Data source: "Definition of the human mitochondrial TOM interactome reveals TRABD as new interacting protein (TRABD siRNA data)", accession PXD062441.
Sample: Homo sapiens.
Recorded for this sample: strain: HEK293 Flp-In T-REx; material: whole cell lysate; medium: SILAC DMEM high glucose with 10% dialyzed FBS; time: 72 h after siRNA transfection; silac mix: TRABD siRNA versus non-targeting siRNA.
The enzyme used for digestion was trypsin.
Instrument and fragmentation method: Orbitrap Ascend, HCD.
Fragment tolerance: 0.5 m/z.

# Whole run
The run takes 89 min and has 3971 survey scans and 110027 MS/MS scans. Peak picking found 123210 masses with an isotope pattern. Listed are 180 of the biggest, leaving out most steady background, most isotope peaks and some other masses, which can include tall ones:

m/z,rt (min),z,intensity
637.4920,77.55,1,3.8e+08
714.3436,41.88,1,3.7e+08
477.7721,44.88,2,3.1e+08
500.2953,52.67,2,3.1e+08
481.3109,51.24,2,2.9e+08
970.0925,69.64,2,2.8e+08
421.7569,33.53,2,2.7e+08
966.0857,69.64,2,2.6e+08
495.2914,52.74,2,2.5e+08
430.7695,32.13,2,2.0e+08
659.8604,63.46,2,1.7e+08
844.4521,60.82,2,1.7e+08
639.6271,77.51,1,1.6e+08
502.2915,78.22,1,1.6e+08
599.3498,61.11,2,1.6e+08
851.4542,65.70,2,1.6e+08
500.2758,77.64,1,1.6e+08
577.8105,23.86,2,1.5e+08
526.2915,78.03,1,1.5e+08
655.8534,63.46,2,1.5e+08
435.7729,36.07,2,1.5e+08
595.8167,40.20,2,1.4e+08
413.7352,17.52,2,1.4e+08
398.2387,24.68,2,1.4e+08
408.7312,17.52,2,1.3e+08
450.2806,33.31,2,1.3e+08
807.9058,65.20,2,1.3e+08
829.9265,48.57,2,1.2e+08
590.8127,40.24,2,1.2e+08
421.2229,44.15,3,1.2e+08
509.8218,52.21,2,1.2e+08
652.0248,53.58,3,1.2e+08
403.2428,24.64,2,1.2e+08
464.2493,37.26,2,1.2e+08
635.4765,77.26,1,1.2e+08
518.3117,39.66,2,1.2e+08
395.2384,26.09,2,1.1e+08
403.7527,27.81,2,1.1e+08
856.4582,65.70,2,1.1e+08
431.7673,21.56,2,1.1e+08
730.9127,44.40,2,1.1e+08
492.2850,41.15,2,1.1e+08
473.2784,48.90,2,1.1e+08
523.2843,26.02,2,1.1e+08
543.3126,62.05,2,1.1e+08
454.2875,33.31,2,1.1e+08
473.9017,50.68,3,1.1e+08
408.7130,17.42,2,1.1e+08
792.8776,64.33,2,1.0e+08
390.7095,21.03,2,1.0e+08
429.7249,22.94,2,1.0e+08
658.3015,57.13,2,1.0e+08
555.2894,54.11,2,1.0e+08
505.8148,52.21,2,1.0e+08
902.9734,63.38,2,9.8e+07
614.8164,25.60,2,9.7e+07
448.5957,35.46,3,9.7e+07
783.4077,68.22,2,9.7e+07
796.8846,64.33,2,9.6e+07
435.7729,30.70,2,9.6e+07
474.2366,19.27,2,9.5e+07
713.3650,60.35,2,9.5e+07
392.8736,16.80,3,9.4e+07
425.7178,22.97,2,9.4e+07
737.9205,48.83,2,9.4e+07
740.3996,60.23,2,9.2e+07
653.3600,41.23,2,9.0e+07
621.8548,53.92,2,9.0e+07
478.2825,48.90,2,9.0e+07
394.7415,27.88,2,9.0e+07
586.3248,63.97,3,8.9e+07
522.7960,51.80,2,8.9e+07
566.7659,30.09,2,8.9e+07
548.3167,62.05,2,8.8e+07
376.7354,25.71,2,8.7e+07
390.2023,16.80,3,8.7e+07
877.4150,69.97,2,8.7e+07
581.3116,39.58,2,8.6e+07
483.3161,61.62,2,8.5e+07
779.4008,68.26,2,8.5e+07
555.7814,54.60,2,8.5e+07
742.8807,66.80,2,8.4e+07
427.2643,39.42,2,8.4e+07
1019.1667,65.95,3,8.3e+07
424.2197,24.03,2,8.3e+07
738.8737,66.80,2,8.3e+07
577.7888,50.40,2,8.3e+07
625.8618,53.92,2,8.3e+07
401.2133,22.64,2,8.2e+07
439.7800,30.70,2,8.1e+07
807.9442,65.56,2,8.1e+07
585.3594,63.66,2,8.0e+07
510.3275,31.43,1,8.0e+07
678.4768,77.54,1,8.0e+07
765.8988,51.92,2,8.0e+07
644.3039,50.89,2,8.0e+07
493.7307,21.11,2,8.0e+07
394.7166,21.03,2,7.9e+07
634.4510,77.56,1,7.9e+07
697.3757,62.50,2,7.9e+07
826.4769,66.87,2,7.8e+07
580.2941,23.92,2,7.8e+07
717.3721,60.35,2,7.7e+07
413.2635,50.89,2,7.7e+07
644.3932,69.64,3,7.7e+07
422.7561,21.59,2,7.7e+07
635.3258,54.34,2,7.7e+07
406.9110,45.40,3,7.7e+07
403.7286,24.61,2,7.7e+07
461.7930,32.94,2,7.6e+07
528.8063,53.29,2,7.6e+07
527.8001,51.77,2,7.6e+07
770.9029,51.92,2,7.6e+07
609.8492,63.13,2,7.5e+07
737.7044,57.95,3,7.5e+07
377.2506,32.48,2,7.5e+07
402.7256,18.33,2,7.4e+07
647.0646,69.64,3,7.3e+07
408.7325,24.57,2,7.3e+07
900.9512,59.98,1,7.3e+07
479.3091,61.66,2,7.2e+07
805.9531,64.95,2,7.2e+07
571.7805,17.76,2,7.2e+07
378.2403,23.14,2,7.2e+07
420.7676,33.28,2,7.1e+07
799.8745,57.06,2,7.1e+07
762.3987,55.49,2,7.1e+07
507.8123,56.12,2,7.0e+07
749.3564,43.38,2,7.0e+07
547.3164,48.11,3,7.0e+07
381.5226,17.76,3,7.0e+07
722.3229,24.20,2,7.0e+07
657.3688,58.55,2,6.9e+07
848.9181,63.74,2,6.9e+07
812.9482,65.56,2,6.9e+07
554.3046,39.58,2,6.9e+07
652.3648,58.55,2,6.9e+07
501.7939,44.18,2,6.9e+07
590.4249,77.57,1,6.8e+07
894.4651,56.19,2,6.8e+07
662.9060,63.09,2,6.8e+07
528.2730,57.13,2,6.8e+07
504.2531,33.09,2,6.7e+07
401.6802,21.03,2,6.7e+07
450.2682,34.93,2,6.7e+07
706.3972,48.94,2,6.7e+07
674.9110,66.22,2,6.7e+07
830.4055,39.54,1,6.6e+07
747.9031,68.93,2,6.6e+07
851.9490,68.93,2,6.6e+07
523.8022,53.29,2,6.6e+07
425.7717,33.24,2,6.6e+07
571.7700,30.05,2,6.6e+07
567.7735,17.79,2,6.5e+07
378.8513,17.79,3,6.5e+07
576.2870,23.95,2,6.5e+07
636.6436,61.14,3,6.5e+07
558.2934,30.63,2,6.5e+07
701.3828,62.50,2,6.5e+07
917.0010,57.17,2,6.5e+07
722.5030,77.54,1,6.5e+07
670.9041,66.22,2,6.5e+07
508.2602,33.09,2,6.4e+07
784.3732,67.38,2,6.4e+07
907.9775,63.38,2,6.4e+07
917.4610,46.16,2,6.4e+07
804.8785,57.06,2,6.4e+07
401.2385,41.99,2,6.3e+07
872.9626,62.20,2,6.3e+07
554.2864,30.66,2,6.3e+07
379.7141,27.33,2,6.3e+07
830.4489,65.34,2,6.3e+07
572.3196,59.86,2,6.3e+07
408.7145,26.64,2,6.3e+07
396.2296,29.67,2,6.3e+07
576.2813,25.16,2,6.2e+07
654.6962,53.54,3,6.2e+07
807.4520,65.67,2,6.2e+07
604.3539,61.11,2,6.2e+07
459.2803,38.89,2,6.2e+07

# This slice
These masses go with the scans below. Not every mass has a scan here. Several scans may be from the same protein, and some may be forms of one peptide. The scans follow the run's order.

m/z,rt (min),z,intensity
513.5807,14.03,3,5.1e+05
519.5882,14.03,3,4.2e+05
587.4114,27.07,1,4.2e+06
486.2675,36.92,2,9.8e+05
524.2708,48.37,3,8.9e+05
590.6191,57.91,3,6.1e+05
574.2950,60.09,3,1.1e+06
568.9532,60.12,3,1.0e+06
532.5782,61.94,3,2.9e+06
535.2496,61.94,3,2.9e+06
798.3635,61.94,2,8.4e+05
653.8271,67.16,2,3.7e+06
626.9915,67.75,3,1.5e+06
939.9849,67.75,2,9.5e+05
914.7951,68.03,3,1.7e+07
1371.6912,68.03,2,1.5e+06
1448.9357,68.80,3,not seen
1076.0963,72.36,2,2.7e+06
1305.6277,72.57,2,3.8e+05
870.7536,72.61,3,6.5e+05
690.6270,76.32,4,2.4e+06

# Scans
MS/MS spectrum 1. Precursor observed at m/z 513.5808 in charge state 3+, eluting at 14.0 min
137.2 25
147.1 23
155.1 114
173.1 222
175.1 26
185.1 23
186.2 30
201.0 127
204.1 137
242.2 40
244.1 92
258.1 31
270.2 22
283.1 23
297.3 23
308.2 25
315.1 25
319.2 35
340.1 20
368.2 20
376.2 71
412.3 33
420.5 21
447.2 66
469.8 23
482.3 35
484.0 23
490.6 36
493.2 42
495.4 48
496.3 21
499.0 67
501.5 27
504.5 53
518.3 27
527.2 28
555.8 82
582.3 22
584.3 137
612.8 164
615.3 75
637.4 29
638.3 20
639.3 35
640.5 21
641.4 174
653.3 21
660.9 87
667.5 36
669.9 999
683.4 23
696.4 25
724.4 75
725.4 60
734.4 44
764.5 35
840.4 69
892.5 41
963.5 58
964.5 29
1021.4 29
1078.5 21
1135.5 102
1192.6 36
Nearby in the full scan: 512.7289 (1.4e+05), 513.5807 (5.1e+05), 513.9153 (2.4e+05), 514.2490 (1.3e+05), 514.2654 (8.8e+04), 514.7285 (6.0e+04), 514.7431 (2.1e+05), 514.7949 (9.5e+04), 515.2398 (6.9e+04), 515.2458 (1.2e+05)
First choice: AEGGGGGGRPGAPAAGDGK (secure, 99%)
Protein: Heterogeneous nuclear ribonucleoprotein U (HNRNPU, Q00839)
Identified fragments: y1 at 147.1 | a2 at 173.1 | y2-H2O at 186.2 | b2 at 201.0 | y2 at 204.1 | b7^2 at 244.1 | b3 at 258.1 | y7^2 at 308.2 | b4 at 315.1 | y3 at 319.2 | y4 at 376.2 | y5 at 447.2 | y6 at 518.3 | y12^2 at 527.2 | y13^2 at 555.8 | b15^2 at 582.3 | y14^2 at 584.3 | y15^2 at 612.8 | y7 at 615.3 | y16^2 at 641.4 | y17-H2O^2 at 660.9 | y17^2 at 669.9 | y18^2 at 734.4 | y10 at 840.4 | b13 at 1021.4 | a15 at 1135.5

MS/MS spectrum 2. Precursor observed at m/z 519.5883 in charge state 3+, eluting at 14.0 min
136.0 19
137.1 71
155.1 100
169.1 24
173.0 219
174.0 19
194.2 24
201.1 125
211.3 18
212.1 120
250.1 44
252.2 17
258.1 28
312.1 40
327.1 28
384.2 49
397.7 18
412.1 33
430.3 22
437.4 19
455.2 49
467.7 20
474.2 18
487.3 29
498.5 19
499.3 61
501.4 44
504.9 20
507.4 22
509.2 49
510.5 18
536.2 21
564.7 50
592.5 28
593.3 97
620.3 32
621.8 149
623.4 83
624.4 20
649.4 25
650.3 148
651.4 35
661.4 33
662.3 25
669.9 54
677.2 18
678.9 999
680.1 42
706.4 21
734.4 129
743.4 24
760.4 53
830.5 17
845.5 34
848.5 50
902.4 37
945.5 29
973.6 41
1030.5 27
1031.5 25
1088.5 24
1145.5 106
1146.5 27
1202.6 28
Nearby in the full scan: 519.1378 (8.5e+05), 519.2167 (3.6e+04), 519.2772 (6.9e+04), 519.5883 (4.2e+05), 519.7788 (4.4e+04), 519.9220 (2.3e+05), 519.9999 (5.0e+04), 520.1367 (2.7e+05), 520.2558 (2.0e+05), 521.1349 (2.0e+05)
Relative to scan 1, this peptide measures about 18.02 Da heavier. Shared peaks include that scan's b2 and b3. Moved by the same mass, divided by the ion's charge: that scan's y12^2 to 536.2, y13^2 to 564.7, y14^2 to 593.3, y15^2 to 621.8, y16^2 to 650.3.
First choice: AEGGGGGGR(+10.01)PGAPAAGDGK(+8.01) (secure, 99%)
Protein: Heterogeneous nuclear ribonucleoprotein U (HNRNPU, Q00839)
Identified fragments: y1-H2O at 137.1 | y1 at 155.1 | a2 at 173.0 | y2-H2O at 194.2 | b2 at 201.1 | y2 at 212.1 | b3 at 258.1 | y3 at 327.1 | y4 at 384.2 | y5 at 455.2 | b12^2 at 467.7 | y6-NH3 at 509.2 | y12^2 at 536.2 | y13^2 at 564.7 | y14^2 at 593.3 | y15^2 at 621.8 | y7 at 623.4 | y7 M+1 at 624.4 | y16^2 at 650.3 | y17^2 at 678.9 | y9-NH3 or y18-H2O^2 at 734.4 | y18^2 at 743.4 | y10 at 848.5

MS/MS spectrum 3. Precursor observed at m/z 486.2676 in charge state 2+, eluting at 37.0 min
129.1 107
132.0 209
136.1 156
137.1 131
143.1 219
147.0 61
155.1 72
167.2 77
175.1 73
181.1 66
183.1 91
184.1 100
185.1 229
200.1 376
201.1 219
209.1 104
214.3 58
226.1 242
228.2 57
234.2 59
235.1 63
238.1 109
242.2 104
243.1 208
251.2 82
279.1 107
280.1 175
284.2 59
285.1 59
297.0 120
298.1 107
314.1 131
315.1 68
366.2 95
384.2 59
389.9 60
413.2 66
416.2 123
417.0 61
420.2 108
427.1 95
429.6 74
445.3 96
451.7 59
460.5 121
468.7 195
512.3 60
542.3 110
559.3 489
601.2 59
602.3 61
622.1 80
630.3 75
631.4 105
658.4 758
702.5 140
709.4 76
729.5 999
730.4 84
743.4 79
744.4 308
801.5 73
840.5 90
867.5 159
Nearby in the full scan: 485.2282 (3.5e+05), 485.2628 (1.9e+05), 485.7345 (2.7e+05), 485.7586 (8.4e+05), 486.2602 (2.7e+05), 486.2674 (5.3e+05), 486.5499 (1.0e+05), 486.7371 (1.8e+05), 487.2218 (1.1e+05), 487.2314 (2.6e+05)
First choice: NQAVNFLR(+10.01) (secure, 99%)
Protein: Charged multivesicular body protein 1b (CHMP1B, Q7LBR1)
Identified fragments: y1-H2O at 167.2 | y1 at 185.1 | b2-NH3 at 226.1 | b2 at 243.1 | b3 at 314.1 | b4 at 413.2 | y3 at 445.3 | y4-NH3 at 542.3 | y4 at 559.3 | y5 at 658.4 | y6 at 729.5 | y6 M+1 at 730.4 | y7-NH3 at 840.5

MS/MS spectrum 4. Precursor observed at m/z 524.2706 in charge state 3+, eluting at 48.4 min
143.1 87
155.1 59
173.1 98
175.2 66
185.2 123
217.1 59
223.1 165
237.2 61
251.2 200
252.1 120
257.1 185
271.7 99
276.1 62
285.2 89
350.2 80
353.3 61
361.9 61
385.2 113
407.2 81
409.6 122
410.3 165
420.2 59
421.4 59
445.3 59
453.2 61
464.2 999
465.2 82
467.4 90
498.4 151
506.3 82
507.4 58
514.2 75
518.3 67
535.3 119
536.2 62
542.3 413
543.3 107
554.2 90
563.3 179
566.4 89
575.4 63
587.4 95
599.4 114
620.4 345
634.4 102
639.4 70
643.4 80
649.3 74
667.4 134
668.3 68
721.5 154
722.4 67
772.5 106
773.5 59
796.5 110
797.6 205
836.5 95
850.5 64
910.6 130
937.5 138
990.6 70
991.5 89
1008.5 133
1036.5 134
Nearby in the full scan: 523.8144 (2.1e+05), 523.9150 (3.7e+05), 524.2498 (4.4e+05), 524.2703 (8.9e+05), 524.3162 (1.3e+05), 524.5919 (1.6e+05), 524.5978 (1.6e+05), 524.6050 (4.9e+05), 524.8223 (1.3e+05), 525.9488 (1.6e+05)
First choice: (+57.02)-NLLHVTDTGVGMTR (favoured, 70%)
Protein: Endoplasmin (HSP90B1, P14625), if the peptide is right
Identified fragments: y1 at 175.2 | a2 at 257.1 | y2 at 276.1 | b2 at 285.2 | y3 at 407.2 | y4 at 464.2 | y4 M+1 at 465.2 | b8-H2O^2 or y13^3 at 467.4 | b4 at 535.3 | b10^2 at 554.2 | y5 at 563.3 | y11^2 at 587.4 | y6 at 620.4 | b5 at 634.4 | b12-H2O^2 at 639.4 | y7 at 721.5 | y7 M+1 at 722.4 | y8 at 836.5 | b7 at 850.5 | y9 at 937.5 | b9-H2O at 990.6 | b9-NH3 at 991.5 | b9 at 1008.5 | y10 at 1036.5

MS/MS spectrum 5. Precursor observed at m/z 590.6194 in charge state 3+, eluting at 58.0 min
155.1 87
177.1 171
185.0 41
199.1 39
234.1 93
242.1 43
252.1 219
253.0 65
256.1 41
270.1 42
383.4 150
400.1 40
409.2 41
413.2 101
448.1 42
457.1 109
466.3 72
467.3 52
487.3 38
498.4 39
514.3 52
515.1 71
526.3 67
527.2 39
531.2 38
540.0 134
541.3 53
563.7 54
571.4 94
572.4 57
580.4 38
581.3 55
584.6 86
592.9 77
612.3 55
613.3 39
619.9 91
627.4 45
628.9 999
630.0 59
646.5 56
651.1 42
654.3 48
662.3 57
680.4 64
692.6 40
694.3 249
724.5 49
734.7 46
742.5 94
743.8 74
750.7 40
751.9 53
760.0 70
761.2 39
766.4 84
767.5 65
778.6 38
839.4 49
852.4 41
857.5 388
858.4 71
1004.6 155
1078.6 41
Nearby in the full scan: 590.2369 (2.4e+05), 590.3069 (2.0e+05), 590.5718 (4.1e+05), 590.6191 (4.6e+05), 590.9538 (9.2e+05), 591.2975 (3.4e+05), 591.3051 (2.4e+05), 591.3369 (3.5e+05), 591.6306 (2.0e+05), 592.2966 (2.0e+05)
First choice: R(+10.01)VFITDDFHDMMPK(+8.01) (secure, 99%)
Protein: Endoplasmin (HSP90B1, P14625)
Identified fragments: y1 at 155.1 | y2-H2O at 234.1 | y2 at 252.1 | y3 or y6^2 at 383.4 | b3 at 413.2 | y7^2 at 457.1 | y4 at 514.3 | b4 at 526.3 | b9^2 at 571.4 | precursor-H2O^3 at 584.6 | b10-H2O^2 at 619.9 | b5 at 627.4 | b10^2 at 628.9 | b11^2 at 694.3 | b6-H2O at 724.5 | b6 at 742.5 | b12^2 at 760.0 | y6 at 766.4 | b7 at 857.5 | b7 M+1 at 858.4 | b8 at 1004.6

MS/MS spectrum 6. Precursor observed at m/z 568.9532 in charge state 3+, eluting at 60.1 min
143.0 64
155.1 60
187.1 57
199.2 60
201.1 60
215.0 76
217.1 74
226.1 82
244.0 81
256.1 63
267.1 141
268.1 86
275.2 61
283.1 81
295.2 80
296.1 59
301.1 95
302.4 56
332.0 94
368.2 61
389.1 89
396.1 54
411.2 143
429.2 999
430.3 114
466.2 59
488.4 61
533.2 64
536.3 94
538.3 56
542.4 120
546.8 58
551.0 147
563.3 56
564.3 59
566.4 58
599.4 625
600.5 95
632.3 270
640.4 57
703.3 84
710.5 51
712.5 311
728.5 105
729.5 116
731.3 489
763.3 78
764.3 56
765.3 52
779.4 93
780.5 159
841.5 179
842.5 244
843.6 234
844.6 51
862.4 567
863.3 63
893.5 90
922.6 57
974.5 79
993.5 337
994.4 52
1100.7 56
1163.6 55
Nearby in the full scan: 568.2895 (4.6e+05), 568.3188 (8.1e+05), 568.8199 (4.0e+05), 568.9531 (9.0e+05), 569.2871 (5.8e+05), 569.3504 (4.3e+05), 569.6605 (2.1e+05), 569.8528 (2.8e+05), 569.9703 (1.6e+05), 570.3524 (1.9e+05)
First choice: KDC(+57.02)EVVMMIGLPGAGK (secure, 99%)
Protein: Heterogeneous nuclear ribonucleoprotein U (HNRNPU, Q00839)
Identified fragments: y2-NH3 at 187.1 | b2-H2O at 226.1 | b2 at 244.0 | b4^2 at 267.1 | y3 at 275.2 | y5-H2O at 411.2 | y5 at 429.2 | y5 M+1 at 430.3 | b4 at 533.2 | y6 at 542.4 | y7 at 599.4 | y7 M+1 at 600.5 | b5 at 632.3 | a6 at 703.3 | y8 at 712.5 | b6 or y14^2 at 731.3 | b7 at 862.4 | b7 M+1 at 863.3 | y10 at 974.5 | b8 at 993.5 | b8 M+1 at 994.4 | b10 at 1163.6

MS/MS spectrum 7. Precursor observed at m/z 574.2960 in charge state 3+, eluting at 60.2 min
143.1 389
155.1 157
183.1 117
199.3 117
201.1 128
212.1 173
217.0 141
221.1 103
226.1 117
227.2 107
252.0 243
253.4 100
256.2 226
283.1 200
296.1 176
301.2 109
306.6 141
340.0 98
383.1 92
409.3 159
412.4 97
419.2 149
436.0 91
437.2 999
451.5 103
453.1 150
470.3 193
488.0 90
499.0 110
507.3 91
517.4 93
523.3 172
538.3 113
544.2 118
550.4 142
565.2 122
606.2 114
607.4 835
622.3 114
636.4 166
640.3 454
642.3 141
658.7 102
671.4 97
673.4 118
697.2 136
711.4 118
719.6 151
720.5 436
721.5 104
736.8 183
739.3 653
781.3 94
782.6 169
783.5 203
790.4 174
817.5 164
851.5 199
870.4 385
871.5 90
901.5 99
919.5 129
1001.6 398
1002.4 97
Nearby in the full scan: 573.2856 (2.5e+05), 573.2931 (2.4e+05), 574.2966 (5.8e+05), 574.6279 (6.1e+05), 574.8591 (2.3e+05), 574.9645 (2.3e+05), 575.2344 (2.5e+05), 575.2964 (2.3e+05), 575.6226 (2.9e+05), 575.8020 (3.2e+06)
First choice: K(+8.01)DC(+57.02)EVVMMIGLPGAGK(+8.01) (secure, 99%)
Protein: Heterogeneous nuclear ribonucleoprotein U (HNRNPU, Q00839)
Identified fragments: y1 at 155.1 | y2 at 212.1 | y3 at 283.1 | y5-H2O at 419.2 | y5 at 437.2 | y6 at 550.4 | y7 at 607.4 | b5-H2O at 622.3 | b5 at 640.3 | y8 at 720.5 | y8 M+1 at 721.5 | b6 at 739.3 | y9 at 851.5 | b7 at 870.4 | b7 M+1 at 871.5 | b8 at 1001.6

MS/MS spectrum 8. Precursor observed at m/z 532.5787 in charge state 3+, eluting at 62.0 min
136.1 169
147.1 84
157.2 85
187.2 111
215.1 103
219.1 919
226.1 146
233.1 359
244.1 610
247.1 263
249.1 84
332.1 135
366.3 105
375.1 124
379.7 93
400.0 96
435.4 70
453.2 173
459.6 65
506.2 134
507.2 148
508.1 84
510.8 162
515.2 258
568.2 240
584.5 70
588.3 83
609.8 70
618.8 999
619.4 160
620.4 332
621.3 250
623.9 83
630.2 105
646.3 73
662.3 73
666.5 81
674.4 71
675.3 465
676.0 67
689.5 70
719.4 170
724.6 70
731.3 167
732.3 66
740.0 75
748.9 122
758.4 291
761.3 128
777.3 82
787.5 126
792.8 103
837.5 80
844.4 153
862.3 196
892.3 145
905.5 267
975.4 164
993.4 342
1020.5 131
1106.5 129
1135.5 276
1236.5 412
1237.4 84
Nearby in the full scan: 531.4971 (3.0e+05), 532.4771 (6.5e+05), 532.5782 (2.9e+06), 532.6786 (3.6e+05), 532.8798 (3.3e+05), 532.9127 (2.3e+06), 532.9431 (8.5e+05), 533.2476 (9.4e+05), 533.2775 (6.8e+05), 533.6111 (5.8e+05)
First choice: VFITDDFHDMMPK (secure, 99%)
Protein: Endoplasmin (HSP90B1, P14625)
Identified fragments: y1 at 147.1 | a2 at 219.1 | y2-H2O at 226.1 | y2 at 244.1 | b2 at 247.1 | y3 at 375.1 | y6^2 at 379.7 | y7^2 at 453.2 | y4 at 506.2 | y8^2 at 510.8 | y9^2 at 568.2 | y10-H2O^2 at 609.8 | y10^2 at 618.8 | y5 at 621.3 | y11-H2O^2 at 666.5 | y11^2 at 675.3 | y12-H2O^2 at 740.0 | y12^2 at 748.9 | y6 at 758.4 | y7 at 905.5 | b8 at 975.4 | y8 at 1020.5 | y9 at 1135.5 | y10 at 1236.5 | y10 M+1 at 1237.4

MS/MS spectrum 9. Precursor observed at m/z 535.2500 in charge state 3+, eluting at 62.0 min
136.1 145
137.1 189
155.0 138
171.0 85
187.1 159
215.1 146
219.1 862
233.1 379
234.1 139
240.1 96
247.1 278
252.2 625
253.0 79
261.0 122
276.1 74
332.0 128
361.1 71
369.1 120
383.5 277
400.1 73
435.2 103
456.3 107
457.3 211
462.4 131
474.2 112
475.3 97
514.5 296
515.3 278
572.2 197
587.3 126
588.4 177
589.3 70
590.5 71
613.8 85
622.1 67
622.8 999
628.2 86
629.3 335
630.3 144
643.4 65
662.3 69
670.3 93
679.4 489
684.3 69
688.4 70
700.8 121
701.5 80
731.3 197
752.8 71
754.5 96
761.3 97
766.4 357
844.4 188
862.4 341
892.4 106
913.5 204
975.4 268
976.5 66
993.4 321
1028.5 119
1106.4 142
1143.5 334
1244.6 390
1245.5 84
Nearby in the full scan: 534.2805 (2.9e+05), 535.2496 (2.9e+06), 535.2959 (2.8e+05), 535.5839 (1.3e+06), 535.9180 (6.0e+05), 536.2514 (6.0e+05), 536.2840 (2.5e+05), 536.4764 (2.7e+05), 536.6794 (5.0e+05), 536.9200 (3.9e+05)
Compared with scan 8, the neutral mass is about 8.01 Da heavier. The peaks in common include that scan's b2 and b8. Shifted by that mass: that scan's y1 to 155.0, y2 to 252.2, y5 to 629.3, y6 to 766.4, y7 to 913.5.
First choice: VFITDDFHDMMPK(+8.01) (secure, 99%)
Protein: Endoplasmin (HSP90B1, P14625)
Identified fragments: y1-H2O at 137.1 | y1 at 155.0 | a2 at 219.1 | b2 at 247.1 | y2 at 252.2 | y7^2 at 457.3 | y9^2 at 572.2 | y10-H2O^2 at 613.8 | y10^2 at 622.8 | y5 at 629.3 | y5 M+1 at 630.3 | y11^2 at 679.4 | y12^2 at 752.8 | y6 at 766.4 | y7 at 913.5 | b8 at 975.4 | b8 M+1 at 976.5 | y8 at 1028.5 | y9 at 1143.5 | y10 at 1244.6 | y10 M+1 at 1245.5

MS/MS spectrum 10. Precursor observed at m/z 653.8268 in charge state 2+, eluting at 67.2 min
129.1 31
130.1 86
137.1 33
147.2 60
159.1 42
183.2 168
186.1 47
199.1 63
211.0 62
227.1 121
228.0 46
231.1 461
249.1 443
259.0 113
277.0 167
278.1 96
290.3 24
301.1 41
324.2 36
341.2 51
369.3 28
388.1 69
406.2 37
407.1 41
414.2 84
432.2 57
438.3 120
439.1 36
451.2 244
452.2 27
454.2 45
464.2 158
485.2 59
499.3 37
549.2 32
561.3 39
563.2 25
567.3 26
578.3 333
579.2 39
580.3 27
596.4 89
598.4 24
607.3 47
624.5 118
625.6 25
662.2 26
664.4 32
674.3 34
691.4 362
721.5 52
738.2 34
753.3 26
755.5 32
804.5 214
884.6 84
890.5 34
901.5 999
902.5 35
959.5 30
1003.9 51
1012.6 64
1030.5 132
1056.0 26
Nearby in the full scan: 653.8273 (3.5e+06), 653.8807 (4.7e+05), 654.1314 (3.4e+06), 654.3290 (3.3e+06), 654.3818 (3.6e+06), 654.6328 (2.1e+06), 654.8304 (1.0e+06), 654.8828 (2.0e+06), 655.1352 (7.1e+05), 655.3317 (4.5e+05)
First choice: EFEPLLNWMK (secure, 99%)
Protein: Endoplasmin (HSP90B1, P14625)
Identified fragments: y1-H2O at 129.1 | y1-NH3 at 130.1 | y1 at 147.2 | immonium W at 159.1 | a2 at 249.1 | b2-H2O at 259.0 | b2 at 277.0 | b3-H2O at 388.1 | b3 at 406.2 | y7^2 at 451.2 | y3 at 464.2 | b4-H2O at 485.2 | y4-NH3 at 561.3 | y4 at 578.3 | y4 M+1 at 579.2 | b5-H2O at 598.4 | y5-NH3 at 674.3 | y5 at 691.4 | y6 at 804.5 | y7-NH3 at 884.6 | y7 at 901.5 | y7 M+1 at 902.5 | y8 at 1030.5

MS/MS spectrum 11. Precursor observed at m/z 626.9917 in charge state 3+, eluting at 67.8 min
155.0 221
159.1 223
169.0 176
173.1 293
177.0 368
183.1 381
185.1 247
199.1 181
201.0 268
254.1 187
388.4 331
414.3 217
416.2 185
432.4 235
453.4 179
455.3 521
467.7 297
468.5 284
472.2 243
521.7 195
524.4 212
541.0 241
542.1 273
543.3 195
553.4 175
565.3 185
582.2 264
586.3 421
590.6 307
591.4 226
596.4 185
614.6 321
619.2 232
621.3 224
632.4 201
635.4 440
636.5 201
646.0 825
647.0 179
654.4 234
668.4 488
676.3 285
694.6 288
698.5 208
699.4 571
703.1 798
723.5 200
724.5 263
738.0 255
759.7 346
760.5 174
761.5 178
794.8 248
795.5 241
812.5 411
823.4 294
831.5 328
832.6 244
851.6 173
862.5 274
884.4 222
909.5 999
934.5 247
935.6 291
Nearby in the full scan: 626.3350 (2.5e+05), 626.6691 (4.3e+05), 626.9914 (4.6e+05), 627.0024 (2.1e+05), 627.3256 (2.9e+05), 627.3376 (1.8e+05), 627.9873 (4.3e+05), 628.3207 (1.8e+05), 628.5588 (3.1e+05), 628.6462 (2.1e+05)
First choice: EAVEK(+8.01)EFEPLLNWMK(+8.01) (secure, 99%)
Protein: Endoplasmin (HSP90B1, P14625)
Identified fragments: y1 at 155.0 | immonium W at 159.1 | a2 at 173.1 | b2-H2O at 183.1 | b2 at 201.0 | y7^2 at 455.3 | y3 at 472.2 | b5 at 565.3 | y4 at 586.3 | precursor-H2O^3 at 621.3 | b6-H2O at 676.3 | y5 at 699.4 | y6-NH3 at 795.5 | y6 at 812.5 | b7-H2O at 823.4 | y7 at 909.5

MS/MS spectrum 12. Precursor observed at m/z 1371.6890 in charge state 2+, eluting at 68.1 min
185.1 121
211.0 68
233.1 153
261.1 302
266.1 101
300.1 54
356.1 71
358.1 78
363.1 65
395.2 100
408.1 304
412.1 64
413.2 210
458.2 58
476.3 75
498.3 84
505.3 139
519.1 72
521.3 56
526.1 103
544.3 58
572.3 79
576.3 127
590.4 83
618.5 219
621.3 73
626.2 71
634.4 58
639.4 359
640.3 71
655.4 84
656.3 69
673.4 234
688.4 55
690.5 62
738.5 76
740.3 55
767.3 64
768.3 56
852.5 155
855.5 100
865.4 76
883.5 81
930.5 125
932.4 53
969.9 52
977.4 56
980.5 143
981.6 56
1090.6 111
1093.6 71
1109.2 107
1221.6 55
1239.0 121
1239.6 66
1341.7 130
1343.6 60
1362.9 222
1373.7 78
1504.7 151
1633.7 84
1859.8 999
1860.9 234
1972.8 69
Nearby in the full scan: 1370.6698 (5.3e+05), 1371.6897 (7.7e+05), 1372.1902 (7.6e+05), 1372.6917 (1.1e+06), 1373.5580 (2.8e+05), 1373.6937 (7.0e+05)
First choice: EK(+8.01)PYFPIPEEYTFIQNVPLEDR(+10.01) (secure, 99%)
Protein: Heterogeneous nuclear ribonucleoprotein U (HNRNPU, Q00839)
Identified fragments: y1 at 185.1 | b2 at 266.1 | y2 at 300.1 | b3 at 363.1 | y3-NH3 at 412.1 | a4 at 498.3 | b4 at 526.1 | y5-H2O at 621.3 | y5 at 639.4 | y5 M+1 at 640.3 | b5-H2O at 655.4 | b5 at 673.4 | y6 at 738.5 | y7 at 852.5 | a7 at 855.5 | b7-H2O at 865.4 | b7 at 883.5 | y15^2 at 930.5 | y8 or b8 at 980.5 | y9 at 1093.6 | y18^2 at 1109.2 | b10-NH3 at 1221.6 | y20^2 at 1239.0 | y11 at 1341.7 | precursor-H2O^2 at 1362.9 | a11 at 1373.7 | y12 at 1504.7 | y13 at 1633.7 | y15 at 1859.8 | y15 M+1 at 1860.9 | y16 at 1972.8

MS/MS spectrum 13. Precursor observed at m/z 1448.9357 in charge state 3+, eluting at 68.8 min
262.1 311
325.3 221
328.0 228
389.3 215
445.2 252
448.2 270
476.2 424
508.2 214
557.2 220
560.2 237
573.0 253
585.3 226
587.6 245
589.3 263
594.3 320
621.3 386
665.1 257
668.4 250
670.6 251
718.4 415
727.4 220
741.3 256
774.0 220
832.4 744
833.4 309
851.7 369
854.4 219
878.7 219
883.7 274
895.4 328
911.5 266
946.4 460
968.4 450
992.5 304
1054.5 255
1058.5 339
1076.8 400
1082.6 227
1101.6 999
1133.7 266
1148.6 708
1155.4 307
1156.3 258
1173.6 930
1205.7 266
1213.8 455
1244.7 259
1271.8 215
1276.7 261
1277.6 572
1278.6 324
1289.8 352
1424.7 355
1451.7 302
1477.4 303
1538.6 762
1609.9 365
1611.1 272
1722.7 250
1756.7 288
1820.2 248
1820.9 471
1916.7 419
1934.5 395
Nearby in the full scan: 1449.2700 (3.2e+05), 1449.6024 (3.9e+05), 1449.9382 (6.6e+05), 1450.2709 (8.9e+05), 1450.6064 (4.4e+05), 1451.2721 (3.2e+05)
First choice: TC(+57.02)NC(+57.02)ETEDYGEK(+8.01)FDENDVITC(+57.02)FANFESDEVELSYAK(+8.01) (probable, 90%)
Protein: Heterogeneous nuclear ribonucleoprotein U (HNRNPU, Q00839)
Identified fragments: b2 at 262.1 | y3 at 389.3 | b7^2 at 448.2 | y4 at 476.2 | a4 at 508.2 | y5 at 589.3 | b5 at 665.1 | y6 at 718.4 | b7 at 895.4 | y8 at 946.4 | b17^2 or y27^3 at 1058.5 | y10 at 1148.6 | b9-H2O or b19-H2O^2 at 1155.4 | y11 at 1277.6 | y11 M+1 at 1278.6 | y12 at 1424.7 | y13 at 1538.6 | y14 at 1609.9 | y15 at 1756.7 | y16 at 1916.7

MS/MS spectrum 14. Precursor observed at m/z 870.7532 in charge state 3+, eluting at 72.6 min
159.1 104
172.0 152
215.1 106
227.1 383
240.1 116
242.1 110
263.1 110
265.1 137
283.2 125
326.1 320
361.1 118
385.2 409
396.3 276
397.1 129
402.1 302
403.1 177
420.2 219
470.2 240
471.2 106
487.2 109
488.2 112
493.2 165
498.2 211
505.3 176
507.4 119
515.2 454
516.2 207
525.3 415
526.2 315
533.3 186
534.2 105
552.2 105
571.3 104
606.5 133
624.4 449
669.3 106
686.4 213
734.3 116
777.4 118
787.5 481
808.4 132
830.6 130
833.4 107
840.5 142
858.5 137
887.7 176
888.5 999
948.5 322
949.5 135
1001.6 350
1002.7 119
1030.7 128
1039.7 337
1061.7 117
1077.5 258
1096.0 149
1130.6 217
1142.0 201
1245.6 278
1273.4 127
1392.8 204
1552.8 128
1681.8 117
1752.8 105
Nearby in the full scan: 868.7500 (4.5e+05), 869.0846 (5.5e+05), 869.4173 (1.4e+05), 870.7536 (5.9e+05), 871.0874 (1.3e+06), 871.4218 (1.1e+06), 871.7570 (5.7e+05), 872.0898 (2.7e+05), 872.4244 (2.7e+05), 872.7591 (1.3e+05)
First choice: GNFTLPEVAEC(+57.02)FDEITYVELQK(+8.01) (secure, 99%)
Protein: Heterogeneous nuclear ribonucleoprotein U (HNRNPU, Q00839)
Identified fragments: b2 at 172.0 | y4^2 at 263.1 | y2 at 283.2 | y3 at 396.3 | b4-H2O at 402.1 | b4 at 420.2 | a5 at 505.3 | b5-H2O at 515.2 | y4 at 525.3 | b5 at 533.3 | y5 at 624.4 | y6 at 787.5 | b8-H2O at 840.5 | b8 at 858.5 | y7 at 888.5 | y8 at 1001.6 | y8 M+1 at 1002.7 | y17^2 at 1039.7 | y18^2 at 1096.0 | y9 at 1130.6 | y10 at 1245.6 | y11 at 1392.8 | y12 at 1552.8 | y13 at 1681.8 | y14 at 1752.8

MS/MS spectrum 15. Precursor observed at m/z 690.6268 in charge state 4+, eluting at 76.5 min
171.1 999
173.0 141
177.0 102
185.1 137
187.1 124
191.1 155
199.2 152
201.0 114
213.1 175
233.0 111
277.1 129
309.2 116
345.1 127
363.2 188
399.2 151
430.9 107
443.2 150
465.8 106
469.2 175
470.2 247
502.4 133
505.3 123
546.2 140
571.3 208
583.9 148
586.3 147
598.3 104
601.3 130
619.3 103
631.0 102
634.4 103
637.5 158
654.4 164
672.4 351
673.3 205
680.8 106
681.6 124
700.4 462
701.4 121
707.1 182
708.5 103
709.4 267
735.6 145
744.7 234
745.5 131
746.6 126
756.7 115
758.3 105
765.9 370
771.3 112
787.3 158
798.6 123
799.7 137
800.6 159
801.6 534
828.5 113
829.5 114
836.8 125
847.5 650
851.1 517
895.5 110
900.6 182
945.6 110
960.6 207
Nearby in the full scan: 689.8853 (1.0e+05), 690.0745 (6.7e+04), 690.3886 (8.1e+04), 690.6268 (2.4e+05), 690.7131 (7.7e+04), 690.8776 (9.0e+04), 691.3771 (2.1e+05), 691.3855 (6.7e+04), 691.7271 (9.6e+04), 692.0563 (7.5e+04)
First choice: IK(+8.01)EDEDDK(+8.01)TVLDLAVVLFETATLR(+10.01) (secure, 99%)
Protein: Endoplasmin (HSP90B1, P14625)
Identified fragments: y1 at 185.1 | y3 at 399.2 | y4 at 470.2 | y5 at 571.3 | y12^2 at 672.4 | y6 at 700.4 | y6 M+1 at 701.4 | b12^2 at 709.4 | b13^2 at 765.9 | b14^2 at 801.6 | y7 at 847.5 | b15^2 at 851.1 | b16^2 at 900.6 | y8 at 960.6

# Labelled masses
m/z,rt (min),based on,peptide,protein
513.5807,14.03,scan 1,AEGGGGGGRPGAPAAGDGK,HNRNPU
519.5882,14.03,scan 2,AEGGGGGGR(+10.01)PGAPAAGDGK(+8.01),HNRNPU
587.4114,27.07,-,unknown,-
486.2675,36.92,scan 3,NQAVNFLR(+10.01),CHMP1B
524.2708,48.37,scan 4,(+57.02)-NLLHVTDTGVGMTR (uncertain),"HSP90B1, if the peptide is right"
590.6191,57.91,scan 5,R(+10.01)VFITDDFHDMMPK(+8.01),HSP90B1
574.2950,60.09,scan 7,K(+8.01)DC(+57.02)EVVMMIGLPGAGK(+8.01),HNRNPU
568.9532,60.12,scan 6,KDC(+57.02)EVVMMIGLPGAGK,HNRNPU
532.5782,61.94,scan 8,VFITDDFHDMMPK,HSP90B1
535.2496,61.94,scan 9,VFITDDFHDMMPK(+8.01),HSP90B1
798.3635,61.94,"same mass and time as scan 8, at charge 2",VFITDDFHDMMPK,HSP90B1
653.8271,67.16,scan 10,EFEPLLNWMK,HSP90B1
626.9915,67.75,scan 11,EAVEK(+8.01)EFEPLLNWMK(+8.01),HSP90B1
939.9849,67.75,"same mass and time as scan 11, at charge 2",EAVEK(+8.01)EFEPLLNWMK(+8.01),HSP90B1
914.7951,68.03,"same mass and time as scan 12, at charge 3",EK(+8.01)PYFPIPEEYTFIQNVPLEDR(+10.01),HNRNPU
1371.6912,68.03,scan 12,EK(+8.01)PYFPIPEEYTFIQNVPLEDR(+10.01),HNRNPU
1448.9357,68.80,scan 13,TC(+57.02)NC(+57.02)ETEDYGEK(+8.01)FDENDVITC(+57.02)FANFESDEVELSYAK(+8.01),HNRNPU
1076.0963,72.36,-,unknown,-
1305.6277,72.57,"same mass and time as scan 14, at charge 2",GNFTLPEVAEC(+57.02)FDEITYVELQK(+8.01),HNRNPU
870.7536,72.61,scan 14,GNFTLPEVAEC(+57.02)FDEITYVELQK(+8.01),HNRNPU
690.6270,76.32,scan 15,IK(+8.01)EDEDDK(+8.01)TVLDLAVVLFETATLR(+10.01),HSP90B1

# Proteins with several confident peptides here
- Scans 1, 2, 6, 7, 12, 13 and 14: 5 peptides of Heterogeneous nuclear ribonucleoprotein U (HNRNPU, Q00839). These scans cover residues 216-234, 388-423, 463-484, 495-510 and 638-659 of its 825 residues.
- Scans 5, 8, 9, 10, 11 and 15: 5 peptides of Endoplasmin (HSP90B1, P14625). These scans cover residues 415-428, 609-623 and 701-724 of its 803 residues. Scan 4 may belong here too.